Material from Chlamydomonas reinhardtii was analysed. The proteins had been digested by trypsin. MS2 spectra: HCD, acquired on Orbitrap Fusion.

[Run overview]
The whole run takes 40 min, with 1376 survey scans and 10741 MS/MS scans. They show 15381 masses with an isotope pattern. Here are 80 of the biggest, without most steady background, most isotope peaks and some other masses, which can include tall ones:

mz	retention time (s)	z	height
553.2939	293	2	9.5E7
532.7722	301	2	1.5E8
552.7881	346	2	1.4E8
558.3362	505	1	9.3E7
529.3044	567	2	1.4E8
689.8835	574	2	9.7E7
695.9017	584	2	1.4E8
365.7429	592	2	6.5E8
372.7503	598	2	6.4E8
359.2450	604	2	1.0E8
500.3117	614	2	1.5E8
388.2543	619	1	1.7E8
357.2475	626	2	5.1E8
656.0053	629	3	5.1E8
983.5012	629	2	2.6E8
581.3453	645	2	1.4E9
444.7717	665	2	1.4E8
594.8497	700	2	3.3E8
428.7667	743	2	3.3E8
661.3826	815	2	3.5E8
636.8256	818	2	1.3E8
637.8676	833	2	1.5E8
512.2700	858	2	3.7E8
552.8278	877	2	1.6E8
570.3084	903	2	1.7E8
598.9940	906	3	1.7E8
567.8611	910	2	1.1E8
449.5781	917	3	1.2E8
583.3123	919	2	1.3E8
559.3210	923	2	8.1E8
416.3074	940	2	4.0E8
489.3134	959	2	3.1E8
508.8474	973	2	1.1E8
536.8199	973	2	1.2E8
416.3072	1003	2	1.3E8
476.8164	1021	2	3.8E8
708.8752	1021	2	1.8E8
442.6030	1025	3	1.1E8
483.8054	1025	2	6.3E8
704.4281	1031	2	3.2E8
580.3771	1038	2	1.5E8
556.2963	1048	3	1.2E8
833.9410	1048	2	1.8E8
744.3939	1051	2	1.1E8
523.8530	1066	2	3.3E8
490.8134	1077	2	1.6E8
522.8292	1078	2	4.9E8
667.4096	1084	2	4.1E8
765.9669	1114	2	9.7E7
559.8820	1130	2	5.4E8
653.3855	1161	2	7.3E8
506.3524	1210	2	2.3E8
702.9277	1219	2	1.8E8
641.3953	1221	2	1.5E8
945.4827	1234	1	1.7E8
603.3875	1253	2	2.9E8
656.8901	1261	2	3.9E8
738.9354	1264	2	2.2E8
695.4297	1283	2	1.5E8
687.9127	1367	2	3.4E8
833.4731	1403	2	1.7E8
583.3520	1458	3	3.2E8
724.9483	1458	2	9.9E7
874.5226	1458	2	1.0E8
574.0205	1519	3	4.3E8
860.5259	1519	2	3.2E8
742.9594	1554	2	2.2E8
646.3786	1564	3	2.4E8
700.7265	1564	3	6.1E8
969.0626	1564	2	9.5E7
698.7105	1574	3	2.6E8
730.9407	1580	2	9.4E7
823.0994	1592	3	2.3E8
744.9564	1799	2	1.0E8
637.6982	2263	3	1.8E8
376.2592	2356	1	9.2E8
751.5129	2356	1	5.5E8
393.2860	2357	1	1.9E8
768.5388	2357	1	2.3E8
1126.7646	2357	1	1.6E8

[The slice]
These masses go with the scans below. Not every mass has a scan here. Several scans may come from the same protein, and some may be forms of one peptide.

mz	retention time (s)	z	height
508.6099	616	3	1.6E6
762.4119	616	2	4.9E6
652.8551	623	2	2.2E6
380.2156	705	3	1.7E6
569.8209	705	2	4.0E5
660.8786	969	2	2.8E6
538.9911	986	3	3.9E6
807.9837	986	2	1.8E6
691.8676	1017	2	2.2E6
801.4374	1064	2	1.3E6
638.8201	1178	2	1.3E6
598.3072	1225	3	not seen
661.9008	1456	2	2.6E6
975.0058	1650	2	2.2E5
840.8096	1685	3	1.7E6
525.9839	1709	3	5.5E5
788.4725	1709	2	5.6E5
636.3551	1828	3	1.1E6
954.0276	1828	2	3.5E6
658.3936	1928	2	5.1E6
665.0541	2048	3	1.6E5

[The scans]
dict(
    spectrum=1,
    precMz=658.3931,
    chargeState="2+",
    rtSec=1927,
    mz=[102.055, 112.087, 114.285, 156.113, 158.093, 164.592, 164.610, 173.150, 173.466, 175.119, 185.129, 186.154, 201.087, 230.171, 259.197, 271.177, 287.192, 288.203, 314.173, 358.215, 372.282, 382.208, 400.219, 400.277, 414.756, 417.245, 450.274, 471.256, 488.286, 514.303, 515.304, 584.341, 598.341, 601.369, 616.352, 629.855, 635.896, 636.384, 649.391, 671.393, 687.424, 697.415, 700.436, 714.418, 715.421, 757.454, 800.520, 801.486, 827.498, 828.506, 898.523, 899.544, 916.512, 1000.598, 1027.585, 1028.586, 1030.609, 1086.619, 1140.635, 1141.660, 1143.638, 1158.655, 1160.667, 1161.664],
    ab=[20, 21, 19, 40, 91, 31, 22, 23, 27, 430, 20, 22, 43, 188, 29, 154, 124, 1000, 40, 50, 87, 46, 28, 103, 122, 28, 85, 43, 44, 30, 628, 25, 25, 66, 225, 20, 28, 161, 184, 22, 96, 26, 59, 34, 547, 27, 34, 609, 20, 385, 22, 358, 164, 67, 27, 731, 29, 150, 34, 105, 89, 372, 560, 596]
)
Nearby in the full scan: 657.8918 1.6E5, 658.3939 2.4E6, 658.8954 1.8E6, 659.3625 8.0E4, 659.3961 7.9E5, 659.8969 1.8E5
Peptide candidates:
1. [TMT6plex]-LGDTVLEALR [40%]
2. [TMT6plex]-LGDVTLAELR [30%]
3. other [30%]
Fragment assignments for the leading candidate: Imm-E 102.055; Imm-R-NH3 112.087; y1-NH3 158.093; y1 175.119; internal AL 185.129; internal EA 201.087; intact tag 230.171; y2-NH3 271.177; y2 288.203; internal LEA 314.173; a2 372.282; b2 400.277; y4-NH3 471.256; y4 488.286; b3 515.304; y5-NH3 584.341; b4-H2O 598.341; y5 601.369; b4 616.352; parent-H2O(2+) 649.391; a5 687.424; b5-H2O 697.415; y6 700.436; b5 715.421; y7 801.486; b6 828.506; y8 916.512; b8 1028.586; b9 1141.660

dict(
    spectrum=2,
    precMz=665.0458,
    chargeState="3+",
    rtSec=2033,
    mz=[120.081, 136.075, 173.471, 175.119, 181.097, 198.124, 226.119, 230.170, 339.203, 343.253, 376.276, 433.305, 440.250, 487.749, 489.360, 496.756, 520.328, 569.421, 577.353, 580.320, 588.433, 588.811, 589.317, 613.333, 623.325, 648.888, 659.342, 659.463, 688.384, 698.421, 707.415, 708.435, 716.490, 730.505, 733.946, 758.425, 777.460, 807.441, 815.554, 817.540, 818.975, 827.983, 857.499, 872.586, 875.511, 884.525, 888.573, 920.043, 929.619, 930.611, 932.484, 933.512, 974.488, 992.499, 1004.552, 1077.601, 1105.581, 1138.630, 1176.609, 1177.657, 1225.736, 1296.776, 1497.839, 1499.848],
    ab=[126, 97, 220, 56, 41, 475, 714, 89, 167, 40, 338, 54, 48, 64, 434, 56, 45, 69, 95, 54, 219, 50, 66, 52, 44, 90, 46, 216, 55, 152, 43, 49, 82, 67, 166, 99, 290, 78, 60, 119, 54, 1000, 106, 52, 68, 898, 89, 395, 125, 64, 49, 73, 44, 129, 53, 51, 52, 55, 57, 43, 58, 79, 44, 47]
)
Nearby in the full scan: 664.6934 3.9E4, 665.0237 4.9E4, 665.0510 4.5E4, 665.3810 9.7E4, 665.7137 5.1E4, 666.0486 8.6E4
Peptide candidates:
1. [TMT6plex]-ILLFVGGPC[Carbamidomethyl]TEGSGK[TMT6plex] [90%]
Fragment assignments: Imm-F 120.081; intact tag 230.170; b1 343.253; y1 376.276; y2 433.305; y3 520.328; b3 569.421; y4 577.353; y5-H2O 688.384; b4 716.490; y6 807.441; b5 815.554; b6 872.586; b7 929.619

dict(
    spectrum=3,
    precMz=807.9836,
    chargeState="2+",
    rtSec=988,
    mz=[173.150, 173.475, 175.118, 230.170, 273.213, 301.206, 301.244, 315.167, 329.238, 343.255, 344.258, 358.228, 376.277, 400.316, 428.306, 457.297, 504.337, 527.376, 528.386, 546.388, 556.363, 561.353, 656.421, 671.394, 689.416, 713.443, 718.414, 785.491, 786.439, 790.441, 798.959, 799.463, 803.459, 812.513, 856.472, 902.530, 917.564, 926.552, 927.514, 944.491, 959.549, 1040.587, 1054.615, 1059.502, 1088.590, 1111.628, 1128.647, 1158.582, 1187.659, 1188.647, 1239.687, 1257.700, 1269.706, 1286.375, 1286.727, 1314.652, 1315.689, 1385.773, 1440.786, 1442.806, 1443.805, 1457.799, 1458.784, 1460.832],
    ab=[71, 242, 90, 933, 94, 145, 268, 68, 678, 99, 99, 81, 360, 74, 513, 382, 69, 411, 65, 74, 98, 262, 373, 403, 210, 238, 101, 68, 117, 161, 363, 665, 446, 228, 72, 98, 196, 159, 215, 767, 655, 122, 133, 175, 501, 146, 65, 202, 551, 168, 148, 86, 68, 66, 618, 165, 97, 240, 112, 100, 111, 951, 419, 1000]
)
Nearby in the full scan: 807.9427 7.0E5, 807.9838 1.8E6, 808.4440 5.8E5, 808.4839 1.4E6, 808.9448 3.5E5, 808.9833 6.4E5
Peptide candidates:
1. [TMT6plex]-VVVEGVNQGQK[TMT6plex] [99%]
Fragment assignments: intact tag 230.170; a1 301.244; b1 329.238; y1 376.277; a2 400.316; b2 428.306; y2 504.337; b3 527.376; y3 561.353; b4 656.421; y4 689.416; b5 713.443; y5-NH3 786.439; parent-NH3(2+) 799.463; y5 803.459; b6 812.513; y6 902.530; b7 926.552; y7 959.549; b8 1054.615; y8 1088.590; b9 1111.628; y9 1187.659; b10 1239.687; y10-NH3 1269.706; y10 1286.727

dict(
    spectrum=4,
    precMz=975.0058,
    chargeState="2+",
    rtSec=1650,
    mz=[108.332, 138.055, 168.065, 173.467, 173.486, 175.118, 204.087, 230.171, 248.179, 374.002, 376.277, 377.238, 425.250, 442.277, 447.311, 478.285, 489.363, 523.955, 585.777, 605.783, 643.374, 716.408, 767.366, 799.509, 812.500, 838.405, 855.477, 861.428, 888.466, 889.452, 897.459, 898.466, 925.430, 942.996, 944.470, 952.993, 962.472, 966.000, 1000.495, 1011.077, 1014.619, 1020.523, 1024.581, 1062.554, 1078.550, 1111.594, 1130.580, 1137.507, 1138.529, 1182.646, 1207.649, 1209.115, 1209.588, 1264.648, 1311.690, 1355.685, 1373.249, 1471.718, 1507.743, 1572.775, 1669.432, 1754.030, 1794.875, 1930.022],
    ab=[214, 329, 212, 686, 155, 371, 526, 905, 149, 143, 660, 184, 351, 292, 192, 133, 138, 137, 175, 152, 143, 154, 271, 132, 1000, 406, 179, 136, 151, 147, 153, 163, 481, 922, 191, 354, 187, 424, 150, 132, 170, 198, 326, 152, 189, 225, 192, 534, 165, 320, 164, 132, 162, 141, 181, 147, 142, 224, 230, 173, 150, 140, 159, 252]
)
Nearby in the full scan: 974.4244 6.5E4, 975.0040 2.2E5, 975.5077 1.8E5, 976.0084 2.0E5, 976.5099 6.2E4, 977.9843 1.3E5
Peptide candidates:
1. [TMT6plex]-FTC[Carbamidomethyl]EASPDLTGVPGLR [99%]
Fragment assignments: y1 175.118; intact tag 230.171; b1 377.238; y4-NH3 425.250; y4 442.277; b2 478.285; b4 767.366; y8 812.500; b5 838.405; b6 925.430; parent-H2O(2+) 966.000; y10 1024.581; b8 1137.507; y12 1182.646; y13 1311.690; y14 1471.718; b12 1507.743; y15 1572.775

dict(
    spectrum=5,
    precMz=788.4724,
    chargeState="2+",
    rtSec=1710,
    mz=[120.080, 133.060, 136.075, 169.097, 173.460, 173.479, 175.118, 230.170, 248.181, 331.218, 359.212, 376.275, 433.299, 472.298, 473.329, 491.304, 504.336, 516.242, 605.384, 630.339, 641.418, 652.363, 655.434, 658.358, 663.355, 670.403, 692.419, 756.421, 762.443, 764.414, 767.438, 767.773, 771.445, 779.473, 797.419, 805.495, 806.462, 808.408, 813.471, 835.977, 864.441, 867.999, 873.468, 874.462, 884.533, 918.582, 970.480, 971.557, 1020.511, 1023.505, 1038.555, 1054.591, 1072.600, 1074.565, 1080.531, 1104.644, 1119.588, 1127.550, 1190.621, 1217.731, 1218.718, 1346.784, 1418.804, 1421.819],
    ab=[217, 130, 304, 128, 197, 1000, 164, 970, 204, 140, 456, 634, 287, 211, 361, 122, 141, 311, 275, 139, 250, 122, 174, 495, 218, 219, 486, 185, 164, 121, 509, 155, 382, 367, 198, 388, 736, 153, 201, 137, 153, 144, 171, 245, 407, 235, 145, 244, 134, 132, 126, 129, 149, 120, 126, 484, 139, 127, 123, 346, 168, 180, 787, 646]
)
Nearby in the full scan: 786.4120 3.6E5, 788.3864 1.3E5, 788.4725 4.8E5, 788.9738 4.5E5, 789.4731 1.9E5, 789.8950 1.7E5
Peptide candidates:
1. [TMT6plex]-EIGEILSTAGK[TMT6plex] [99%]
Fragment assignments: intact tag 230.170; a1 331.218; b1 359.212; y1 376.275; y2 433.299; b2 472.298; y3 504.336; y4 605.384; b4 658.358; y5 692.419; b5 771.445; parent-H2O(2+) 779.473; y6 805.495; b6 884.533; y7 918.582; b7 971.557; b8-H2O 1054.591; b8 1072.600; y9 1104.644; y10 1217.731

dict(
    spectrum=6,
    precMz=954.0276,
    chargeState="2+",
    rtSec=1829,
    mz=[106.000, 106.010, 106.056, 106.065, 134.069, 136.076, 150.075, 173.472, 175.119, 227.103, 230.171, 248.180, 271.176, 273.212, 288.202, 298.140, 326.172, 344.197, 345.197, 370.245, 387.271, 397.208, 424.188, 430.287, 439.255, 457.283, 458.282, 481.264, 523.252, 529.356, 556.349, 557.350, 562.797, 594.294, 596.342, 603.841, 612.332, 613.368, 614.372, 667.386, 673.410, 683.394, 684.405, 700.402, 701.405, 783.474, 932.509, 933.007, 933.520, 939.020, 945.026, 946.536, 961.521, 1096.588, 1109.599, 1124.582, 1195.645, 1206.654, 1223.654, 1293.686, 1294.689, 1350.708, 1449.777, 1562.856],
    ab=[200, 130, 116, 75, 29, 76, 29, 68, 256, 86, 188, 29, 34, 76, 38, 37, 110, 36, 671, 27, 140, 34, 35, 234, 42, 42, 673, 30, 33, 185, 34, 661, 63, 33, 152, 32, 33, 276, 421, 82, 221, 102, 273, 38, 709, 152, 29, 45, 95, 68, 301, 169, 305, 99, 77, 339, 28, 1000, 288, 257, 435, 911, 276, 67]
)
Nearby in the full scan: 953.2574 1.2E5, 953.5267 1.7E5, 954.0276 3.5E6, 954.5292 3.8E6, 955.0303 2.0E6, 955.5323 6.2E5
Peptide candidates:
1. [TMT6plex]-DLVGSPYYVAPEVLR [99%]
Fragment assignments: Imm-Y 136.076; y1 175.119; internal PE 227.103; intact tag 230.171; y2-NH3 271.176; y2 288.202; internal APE 298.140; internal PEV 326.172; b1 345.197; y3-NH3 370.245; y3 387.271; internal VAPE 397.208; internal PYY 424.188; a2 430.287; internal PEVL 439.255; b2 458.282; internal PYYV 523.252; a3 529.356; b3 557.350; internal PYYVA 594.294; y5-NH3 596.342; y5 613.368; b4 614.372; a5 673.410; b5-H2O 683.394; y6 684.405; b5 701.405; y7 783.474; a7 933.520; parent-H2O(2+) 945.026; y8 946.536; b7 961.521; a8 1096.588; y9 1109.599; b8 1124.582; y10 1206.654; b9 1223.654; y11 1293.686; b10 1294.689; y12 1350.708; y13 1449.777; y14 1562.856

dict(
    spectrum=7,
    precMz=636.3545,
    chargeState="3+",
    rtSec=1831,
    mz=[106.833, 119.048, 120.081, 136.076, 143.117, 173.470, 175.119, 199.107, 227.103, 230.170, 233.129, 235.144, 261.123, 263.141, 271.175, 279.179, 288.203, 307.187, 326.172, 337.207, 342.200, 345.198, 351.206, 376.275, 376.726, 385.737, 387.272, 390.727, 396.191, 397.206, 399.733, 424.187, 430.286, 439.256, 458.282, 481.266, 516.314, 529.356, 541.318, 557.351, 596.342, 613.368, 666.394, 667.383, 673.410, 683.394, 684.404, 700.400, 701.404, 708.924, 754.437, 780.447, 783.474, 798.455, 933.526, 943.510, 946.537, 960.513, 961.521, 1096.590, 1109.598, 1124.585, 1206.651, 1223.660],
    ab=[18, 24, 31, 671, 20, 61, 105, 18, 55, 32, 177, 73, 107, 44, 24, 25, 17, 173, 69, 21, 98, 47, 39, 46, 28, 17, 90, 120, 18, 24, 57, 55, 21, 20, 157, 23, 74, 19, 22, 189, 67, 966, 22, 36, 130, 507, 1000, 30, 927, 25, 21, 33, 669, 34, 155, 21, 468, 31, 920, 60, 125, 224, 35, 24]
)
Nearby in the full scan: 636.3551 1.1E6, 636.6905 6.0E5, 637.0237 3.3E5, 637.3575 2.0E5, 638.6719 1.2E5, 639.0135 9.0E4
Same neutral mass as scan 6, at another charge and at about the same time. The peaks in common include scan 6's y2, y3, y5, y6, y7, y8, y9 and y10.
Peptide candidates:
1. [TMT6plex]-DLVGSPYYVAPEVLR [99%]
Fragment assignments: Imm-Y 136.076; y1 175.119; internal PE-CO 199.107; internal PE 227.103; intact tag 230.170; internal PY-CO 233.129; internal YV-CO 235.144; internal PY 261.123; internal YV 263.141; y2-NH3 271.175; y2 288.203; y5(2+) 307.187; internal PEV 326.172; internal EVL 342.200; b1 345.198; y3 387.272; internal VAPE 397.206; internal PYY 424.187; a2 430.286; internal PEVL 439.256; b2 458.282; y4 516.314; a3 529.356; b3 557.351; y5-NH3 596.342; y5 613.368; y6-H2O 666.394; y6-NH3 667.383; a5 673.410; b5-H2O 683.394; y6 684.404; b5 701.404; b6-H2O 780.447; y7 783.474; b6 798.455; a7 933.526; b7-H2O 943.510; y8 946.537; b7 961.521; a8 1096.590; y9 1109.598; b8 1124.585; y10 1206.651; b9 1223.660

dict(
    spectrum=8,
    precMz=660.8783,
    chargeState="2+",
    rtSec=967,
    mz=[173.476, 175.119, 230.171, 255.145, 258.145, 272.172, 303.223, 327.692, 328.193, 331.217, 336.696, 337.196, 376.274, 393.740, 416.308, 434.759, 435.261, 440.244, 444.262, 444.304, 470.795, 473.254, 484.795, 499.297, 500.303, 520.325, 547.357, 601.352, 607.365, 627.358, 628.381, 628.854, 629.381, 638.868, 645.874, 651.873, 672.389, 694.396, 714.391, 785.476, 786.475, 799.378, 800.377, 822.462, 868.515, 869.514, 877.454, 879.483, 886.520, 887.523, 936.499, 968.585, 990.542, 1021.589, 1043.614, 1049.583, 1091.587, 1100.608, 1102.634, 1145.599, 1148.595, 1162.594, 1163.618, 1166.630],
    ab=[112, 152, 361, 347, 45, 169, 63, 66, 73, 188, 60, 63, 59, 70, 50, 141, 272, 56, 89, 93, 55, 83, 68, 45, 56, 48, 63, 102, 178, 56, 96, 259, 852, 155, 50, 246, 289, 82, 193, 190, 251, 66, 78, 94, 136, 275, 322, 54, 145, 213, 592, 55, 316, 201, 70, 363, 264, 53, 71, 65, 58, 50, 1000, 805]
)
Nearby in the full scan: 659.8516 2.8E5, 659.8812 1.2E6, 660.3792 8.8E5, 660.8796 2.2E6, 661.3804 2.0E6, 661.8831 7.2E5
Peptide candidates:
1. [TMT6plex]-TLYSQGGIPR [99%]
Fragment assignments: y1 175.119; intact tag 230.171; y2-NH3 255.145; y2 272.172; a1 303.223; b1 331.217; a2 416.308; b2 444.304; y5 499.297; b3 607.365; y6 627.358; parent-H2O(2+) 651.873; b4 694.396; y7 714.391; b5 822.462; y8 877.454; b6 879.483; b7 936.499; y9 990.542; a8 1021.589; b8 1049.583

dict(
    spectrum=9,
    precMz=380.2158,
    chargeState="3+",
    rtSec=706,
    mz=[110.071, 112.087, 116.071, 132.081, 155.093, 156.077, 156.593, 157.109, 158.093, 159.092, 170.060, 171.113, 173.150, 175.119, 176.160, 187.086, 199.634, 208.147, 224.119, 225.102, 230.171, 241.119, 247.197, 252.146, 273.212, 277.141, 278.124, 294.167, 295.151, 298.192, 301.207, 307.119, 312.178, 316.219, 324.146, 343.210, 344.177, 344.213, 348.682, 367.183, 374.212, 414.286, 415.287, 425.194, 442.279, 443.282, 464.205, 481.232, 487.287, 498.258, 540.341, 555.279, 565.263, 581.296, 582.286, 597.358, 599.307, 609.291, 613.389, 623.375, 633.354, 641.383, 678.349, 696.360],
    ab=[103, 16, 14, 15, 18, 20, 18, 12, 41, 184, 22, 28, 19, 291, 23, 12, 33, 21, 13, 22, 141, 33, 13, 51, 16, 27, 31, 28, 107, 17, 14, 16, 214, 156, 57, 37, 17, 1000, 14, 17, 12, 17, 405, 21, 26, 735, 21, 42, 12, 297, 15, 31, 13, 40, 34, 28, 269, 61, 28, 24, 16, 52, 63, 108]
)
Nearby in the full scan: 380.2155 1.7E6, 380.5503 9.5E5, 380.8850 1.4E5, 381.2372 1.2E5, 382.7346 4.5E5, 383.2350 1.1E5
Peptide candidates:
1. [TMT6plex]-NVPTWHR [99%]
Fragment assignments: Imm-H 110.071; Imm-R-NH3 112.087; y2(2+) 156.593; y1-H2O 157.109; y1-NH3 158.093; Imm-W 159.092; y1 175.119; intact tag 230.171; y3-NH3(2+) 241.119; y2-H2O 294.167; y2-NH3 295.151; y2 312.178; a1 316.219; internal WH 324.146; b1 344.213; y5(2+) 348.682; parent-H2O(3+) 374.212; a2 415.287; internal TWH 425.194; b2 443.282; y3-NH3 481.232; y3 498.258; y4-H2O 581.296; y4 599.307; a4 613.389; b4-H2O 623.375; b4 641.383; y5-H2O 678.349; y5 696.360

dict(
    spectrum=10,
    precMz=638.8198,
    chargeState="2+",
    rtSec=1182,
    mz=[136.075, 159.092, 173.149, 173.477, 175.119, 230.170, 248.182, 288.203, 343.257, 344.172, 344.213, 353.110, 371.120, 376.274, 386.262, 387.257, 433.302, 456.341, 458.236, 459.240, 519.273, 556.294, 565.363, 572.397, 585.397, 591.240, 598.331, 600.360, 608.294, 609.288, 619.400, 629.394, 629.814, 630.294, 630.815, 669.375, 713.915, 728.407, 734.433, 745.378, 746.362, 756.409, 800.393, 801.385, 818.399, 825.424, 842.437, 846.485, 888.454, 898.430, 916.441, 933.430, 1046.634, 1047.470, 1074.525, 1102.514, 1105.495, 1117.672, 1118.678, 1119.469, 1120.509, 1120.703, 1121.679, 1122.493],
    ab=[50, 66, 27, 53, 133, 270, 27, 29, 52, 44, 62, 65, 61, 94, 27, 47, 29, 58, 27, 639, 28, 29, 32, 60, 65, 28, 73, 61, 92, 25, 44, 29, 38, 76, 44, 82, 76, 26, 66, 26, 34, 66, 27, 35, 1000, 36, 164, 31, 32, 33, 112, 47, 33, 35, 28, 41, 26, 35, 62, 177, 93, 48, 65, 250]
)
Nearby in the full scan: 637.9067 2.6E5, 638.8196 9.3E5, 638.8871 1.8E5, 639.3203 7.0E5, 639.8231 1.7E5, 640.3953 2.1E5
Peptide candidates:
1. [TMT6plex]-NDPLSC[Carbamidomethyl]WR [99%]
Fragment assignments: Imm-W 159.092; y1 175.119; intact tag 230.170; y2-NH3 344.172; b1 344.213; b2 459.240; b3 556.294; y4-NH3 591.240; parent-H2O(2+) 629.814; b4 669.375; b5 756.409; y6-H2O 800.393; y6 818.399; b6-H2O 898.430; b6 916.441; y7 933.430; a7 1074.525; b7 1102.514

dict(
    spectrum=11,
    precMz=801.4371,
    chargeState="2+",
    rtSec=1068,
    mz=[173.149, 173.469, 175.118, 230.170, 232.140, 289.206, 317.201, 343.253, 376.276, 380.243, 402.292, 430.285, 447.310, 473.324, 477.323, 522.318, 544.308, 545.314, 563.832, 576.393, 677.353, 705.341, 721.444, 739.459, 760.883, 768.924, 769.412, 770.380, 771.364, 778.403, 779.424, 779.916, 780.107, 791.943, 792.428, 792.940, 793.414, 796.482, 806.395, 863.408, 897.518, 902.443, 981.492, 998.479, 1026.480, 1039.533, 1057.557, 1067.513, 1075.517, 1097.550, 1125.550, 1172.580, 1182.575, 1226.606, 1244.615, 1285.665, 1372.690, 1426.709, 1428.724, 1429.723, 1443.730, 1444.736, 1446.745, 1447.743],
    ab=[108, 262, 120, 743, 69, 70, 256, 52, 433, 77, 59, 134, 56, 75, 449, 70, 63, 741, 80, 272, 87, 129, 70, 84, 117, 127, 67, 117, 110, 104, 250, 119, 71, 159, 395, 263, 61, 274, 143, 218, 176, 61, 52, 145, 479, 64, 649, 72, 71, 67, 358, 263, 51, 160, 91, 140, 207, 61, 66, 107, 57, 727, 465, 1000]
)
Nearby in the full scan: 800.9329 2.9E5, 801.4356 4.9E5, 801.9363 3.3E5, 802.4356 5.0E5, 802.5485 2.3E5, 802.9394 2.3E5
Peptide candidates:
1. [TMT6plex]-SLDC[Carbamidomethyl]TGYVTK[TMT6plex] [99%]
Fragment assignments: intact tag 230.170; a1 289.206; b1 317.201; y1 376.276; a2 402.292; b2 430.285; y2 477.323; b3 545.314; y3 576.393; a4 677.353; b4 705.341; y4-H2O 721.444; y4 739.459; parent-H2O(2+) 792.428; y5 796.482; b5 806.395; b6 863.408; y6 897.518; a7 998.479; b7 1026.480; y7-H2O 1039.533; y7 1057.557; a8 1097.550; b8 1125.550; y8 1172.580; b9 1226.606; y9 1285.665

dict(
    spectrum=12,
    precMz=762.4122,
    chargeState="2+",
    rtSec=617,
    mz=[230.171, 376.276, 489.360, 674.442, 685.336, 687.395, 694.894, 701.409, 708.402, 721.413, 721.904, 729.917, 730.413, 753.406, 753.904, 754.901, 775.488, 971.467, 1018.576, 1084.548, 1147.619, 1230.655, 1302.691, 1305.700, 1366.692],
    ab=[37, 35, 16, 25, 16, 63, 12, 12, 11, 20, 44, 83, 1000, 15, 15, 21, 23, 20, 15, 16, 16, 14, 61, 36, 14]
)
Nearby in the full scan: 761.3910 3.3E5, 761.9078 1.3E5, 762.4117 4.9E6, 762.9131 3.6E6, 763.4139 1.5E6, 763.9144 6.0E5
Peptide candidates:
1. [TMT6plex]-M[Oxidation]ENETGQIK[TMT6plex] [90%]
Fragment assignments: intact tag 230.171; y1 376.276; y2 489.360; y4 674.442; b4-CH4SO 685.336; parent-CH4SO(2+) 730.413; parent-H2O(2+) 753.406; parent-NH3(2+) 753.904; y5 775.488; b7-CH4SO 971.467; y7 1018.576; b8-CH4SO 1084.548; y8 1147.619

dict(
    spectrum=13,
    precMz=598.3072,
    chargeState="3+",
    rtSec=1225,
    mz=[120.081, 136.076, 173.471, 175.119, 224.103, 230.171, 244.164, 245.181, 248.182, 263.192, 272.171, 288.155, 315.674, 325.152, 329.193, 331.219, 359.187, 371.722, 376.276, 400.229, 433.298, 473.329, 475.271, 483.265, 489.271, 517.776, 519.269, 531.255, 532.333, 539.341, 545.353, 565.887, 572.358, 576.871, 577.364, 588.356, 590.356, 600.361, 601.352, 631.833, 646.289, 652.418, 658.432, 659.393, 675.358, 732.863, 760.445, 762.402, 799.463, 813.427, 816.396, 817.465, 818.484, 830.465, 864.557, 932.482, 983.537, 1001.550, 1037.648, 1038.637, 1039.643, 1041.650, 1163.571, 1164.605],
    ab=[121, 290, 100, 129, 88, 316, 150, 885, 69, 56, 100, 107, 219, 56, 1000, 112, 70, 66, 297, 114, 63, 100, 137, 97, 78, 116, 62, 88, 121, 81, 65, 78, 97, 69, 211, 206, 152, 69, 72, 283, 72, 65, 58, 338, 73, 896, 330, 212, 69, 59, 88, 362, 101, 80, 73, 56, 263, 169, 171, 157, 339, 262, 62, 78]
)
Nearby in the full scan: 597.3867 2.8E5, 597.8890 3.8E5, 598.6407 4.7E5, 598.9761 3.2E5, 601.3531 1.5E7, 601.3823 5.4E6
Peptide candidates:
1. [TMT6plex]-REDSLFGLDSDPGR [99%]
Fragment assignments: Imm-F 120.081; y1 175.119; intact tag 230.171; b3(2+) 315.674; y3 329.193; b4(2+) 359.187; b6(2+) 489.271; b7(2+) 517.776; y5 531.255; b9(2+) 631.833; y6 646.289; b10(2+) 675.358; b11(2+) 732.863; b5-NH3 813.427; y8 816.396; b5 830.465; y11 1163.571

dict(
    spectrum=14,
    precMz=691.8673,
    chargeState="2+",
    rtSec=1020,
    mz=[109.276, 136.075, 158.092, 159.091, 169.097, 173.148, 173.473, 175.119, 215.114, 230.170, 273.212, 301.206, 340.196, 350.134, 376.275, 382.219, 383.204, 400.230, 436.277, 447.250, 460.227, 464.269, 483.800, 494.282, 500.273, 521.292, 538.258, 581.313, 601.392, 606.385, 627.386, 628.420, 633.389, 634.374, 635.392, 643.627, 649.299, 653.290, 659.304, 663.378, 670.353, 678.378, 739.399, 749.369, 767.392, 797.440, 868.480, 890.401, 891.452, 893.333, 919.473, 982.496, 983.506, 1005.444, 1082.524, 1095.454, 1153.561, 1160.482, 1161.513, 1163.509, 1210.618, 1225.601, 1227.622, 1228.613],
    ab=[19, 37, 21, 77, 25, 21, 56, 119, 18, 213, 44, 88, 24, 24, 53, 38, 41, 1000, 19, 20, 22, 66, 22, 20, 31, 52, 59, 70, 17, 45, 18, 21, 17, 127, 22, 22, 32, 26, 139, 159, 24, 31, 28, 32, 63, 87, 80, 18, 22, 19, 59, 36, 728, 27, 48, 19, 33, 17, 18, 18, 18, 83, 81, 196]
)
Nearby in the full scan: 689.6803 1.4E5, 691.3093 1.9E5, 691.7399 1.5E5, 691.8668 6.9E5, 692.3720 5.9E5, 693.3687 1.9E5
Peptide candidates:
1. [TMT6plex]-AYGIYADPAGR [99%]
Fragment assignments: Imm-Y 136.075; y1-NH3 158.092; internal PA 169.097; y1 175.119; y2-NH3 215.114; intact tag 230.170; a1 273.212; b1 301.206; internal YAD 350.134; y4-H2O 382.219; y4-NH3 383.204; y4 400.230; a2 436.277; y9(2+) 460.227; b2 464.269; b3 521.292; a4 606.385; b4 634.374; y7 749.369; b5 797.440; b6 868.480; y9 919.473; b7 983.506; y10 1082.524

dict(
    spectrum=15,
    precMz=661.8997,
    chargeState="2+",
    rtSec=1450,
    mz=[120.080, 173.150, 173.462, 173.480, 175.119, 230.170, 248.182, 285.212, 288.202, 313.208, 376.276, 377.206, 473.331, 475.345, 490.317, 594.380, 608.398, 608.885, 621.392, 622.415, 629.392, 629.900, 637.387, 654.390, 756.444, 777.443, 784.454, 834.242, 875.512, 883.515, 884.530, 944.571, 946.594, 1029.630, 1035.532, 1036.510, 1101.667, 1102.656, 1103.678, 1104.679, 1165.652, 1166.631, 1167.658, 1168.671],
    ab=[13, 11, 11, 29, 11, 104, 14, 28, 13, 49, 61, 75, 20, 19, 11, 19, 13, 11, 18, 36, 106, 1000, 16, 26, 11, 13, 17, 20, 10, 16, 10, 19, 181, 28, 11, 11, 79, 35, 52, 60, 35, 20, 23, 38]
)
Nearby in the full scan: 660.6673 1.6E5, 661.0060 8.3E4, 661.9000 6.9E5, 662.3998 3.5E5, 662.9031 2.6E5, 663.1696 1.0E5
Peptide candidates:
1. [TMT6plex]-M[Oxidation]PNLFVK[TMT6plex] [98%]
Fragment assignments: Imm-F 120.080; intact tag 230.170; y1 376.276; b1 377.206; y2 475.345; y3 622.415; parent-CH4SO(2+) 629.900; b4-CH4SO 637.387; b5-CH4SO 784.454; y6 946.594

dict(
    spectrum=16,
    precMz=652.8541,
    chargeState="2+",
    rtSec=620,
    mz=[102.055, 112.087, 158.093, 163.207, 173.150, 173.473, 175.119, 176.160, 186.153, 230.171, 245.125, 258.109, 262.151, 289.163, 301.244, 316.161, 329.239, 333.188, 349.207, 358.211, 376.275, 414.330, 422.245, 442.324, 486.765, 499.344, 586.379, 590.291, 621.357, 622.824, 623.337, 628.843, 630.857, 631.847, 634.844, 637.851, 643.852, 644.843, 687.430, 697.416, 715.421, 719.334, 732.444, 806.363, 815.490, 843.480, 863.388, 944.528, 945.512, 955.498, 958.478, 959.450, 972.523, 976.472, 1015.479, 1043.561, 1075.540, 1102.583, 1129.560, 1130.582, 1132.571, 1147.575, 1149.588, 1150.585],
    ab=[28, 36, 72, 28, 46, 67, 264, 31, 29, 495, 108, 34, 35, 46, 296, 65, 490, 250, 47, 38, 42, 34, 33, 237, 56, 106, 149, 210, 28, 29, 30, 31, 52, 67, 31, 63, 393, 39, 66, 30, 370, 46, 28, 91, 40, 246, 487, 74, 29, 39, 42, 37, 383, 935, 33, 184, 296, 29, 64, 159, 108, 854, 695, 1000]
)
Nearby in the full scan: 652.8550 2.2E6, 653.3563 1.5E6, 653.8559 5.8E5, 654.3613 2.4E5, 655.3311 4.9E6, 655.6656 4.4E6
Peptide candidates:
1. [TMT6plex]-VLGSEQEASR [99%]
Fragment assignments: Imm-E 102.055; Imm-R-NH3 112.087; y1-NH3 158.093; y1 175.119; intact tag 230.171; y2-NH3 245.125; internal EQ 258.109; y2 262.151; a1 301.244; y3-NH3 316.161; b1 329.239; y3 333.188; a2 414.330; b2 442.324; b3 499.344; b4 586.379; y5 590.291; parent-H2O(2+) 643.852; a5 687.430; b5-H2O 697.416; b5 715.421; y6 719.334; y7 806.363; a6 815.490; b6 843.480; y8 863.388; a7 944.528; b7-NH3 955.498; y9-NH3 959.450; b7 972.523; y9 976.472; b8 1043.561; b9 1130.582

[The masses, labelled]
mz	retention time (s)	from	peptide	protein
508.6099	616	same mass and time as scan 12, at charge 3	[TMT6plex]-M[Oxidation]ENETGQIK[TMT6plex]	KOW domain-containing protein (A8J9D9)
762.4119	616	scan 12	[TMT6plex]-M[Oxidation]ENETGQIK[TMT6plex]	KOW domain-containing protein (A8J9D9)
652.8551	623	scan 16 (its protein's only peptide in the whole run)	[TMT6plex]-VLGSEQEASR	arginine--tRNA ligase (A0A2K3DV46) (rests on one peptide)
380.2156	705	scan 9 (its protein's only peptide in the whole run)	[TMT6plex]-NVPTWHR	GTP-binding nuclear protein (A8IRX5) (rests on one peptide)
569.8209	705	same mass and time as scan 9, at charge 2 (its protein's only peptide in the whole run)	[TMT6plex]-NVPTWHR	GTP-binding nuclear protein (A8IRX5) (rests on one peptide)
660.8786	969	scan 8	[TMT6plex]-TLYSQGGIPR	Uncharacterized protein (A8JF47)
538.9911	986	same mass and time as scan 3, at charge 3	[TMT6plex]-VVVEGVNQGQK[TMT6plex]	KOW domain-containing protein (A8J9D9)
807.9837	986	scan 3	[TMT6plex]-VVVEGVNQGQK[TMT6plex]	KOW domain-containing protein (A8J9D9)
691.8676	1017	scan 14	[TMT6plex]-AYGIYADPAGR	Chitin-binding type-2 domain-containing protein (A0A2K3DGN6)
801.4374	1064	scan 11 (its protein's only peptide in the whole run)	[TMT6plex]-SLDC[Carbamidomethyl]TGYVTK[TMT6plex]	3-oxoacyl-[acyl-carrier-protein] synthase (A8JCK1) (rests on one peptide)
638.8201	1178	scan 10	[TMT6plex]-NDPLSC[Carbamidomethyl]WR	Chitin-binding type-2 domain-containing protein (A0A2K3DGN6)
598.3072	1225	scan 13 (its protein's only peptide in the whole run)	[TMT6plex]-REDSLFGLDSDPGR	NAD(P)-binding domain-containing protein (A0A2K3D7X2) (rests on one peptide)
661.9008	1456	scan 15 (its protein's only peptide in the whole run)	[TMT6plex]-M[Oxidation]PNLFVK[TMT6plex]	Protein kinase domain-containing protein (A0A2K3D2I5) (rests on one peptide)
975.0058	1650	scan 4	[TMT6plex]-FTC[Carbamidomethyl]EASPDLTGVPGLR	Chitin-binding type-2 domain-containing protein (A0A2K3DGN6)
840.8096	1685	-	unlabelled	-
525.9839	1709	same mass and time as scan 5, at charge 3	[TMT6plex]-EIGEILSTAGK[TMT6plex]	Uncharacterized protein (A8JF47)
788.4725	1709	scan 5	[TMT6plex]-EIGEILSTAGK[TMT6plex]	Uncharacterized protein (A8JF47)
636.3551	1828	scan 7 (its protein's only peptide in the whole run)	[TMT6plex]-DLVGSPYYVAPEVLR	CrCDPK1 (rests on one peptide)
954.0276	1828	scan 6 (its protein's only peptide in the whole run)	[TMT6plex]-DLVGSPYYVAPEVLR	CrCDPK1 (rests on one peptide)
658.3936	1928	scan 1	[TMT6plex]-LGDTVLEALR (only a guess)	-
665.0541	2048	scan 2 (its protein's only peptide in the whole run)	[TMT6plex]-ILLFVGGPC[Carbamidomethyl]TEGSGK[TMT6plex]	Protein transport protein SEC23 (A8JH39) (rests on one peptide)

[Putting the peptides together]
- Scans 3 and 12: 2 peptides of KOW domain-containing protein (CHLRE_16g652550v5, A8J9D9). These scans cover residues 100-110 and 116-124 of its 170 residues.
- Scans 4, 10 and 14: 3 peptides of Chitin-binding type-2 domain-containing protein (CHLRE_08g363100v5, A0A2K3DGN6). These scans cover residues 692-707, 1220-1227 and 1556-1566 of its 1838 residues.
- Scans 5 and 8: 2 peptides of Uncharacterized protein (CHLRE_11g467535v5, A8JF47). These scans cover residues 113-123 and 166-175 of its 416 residues.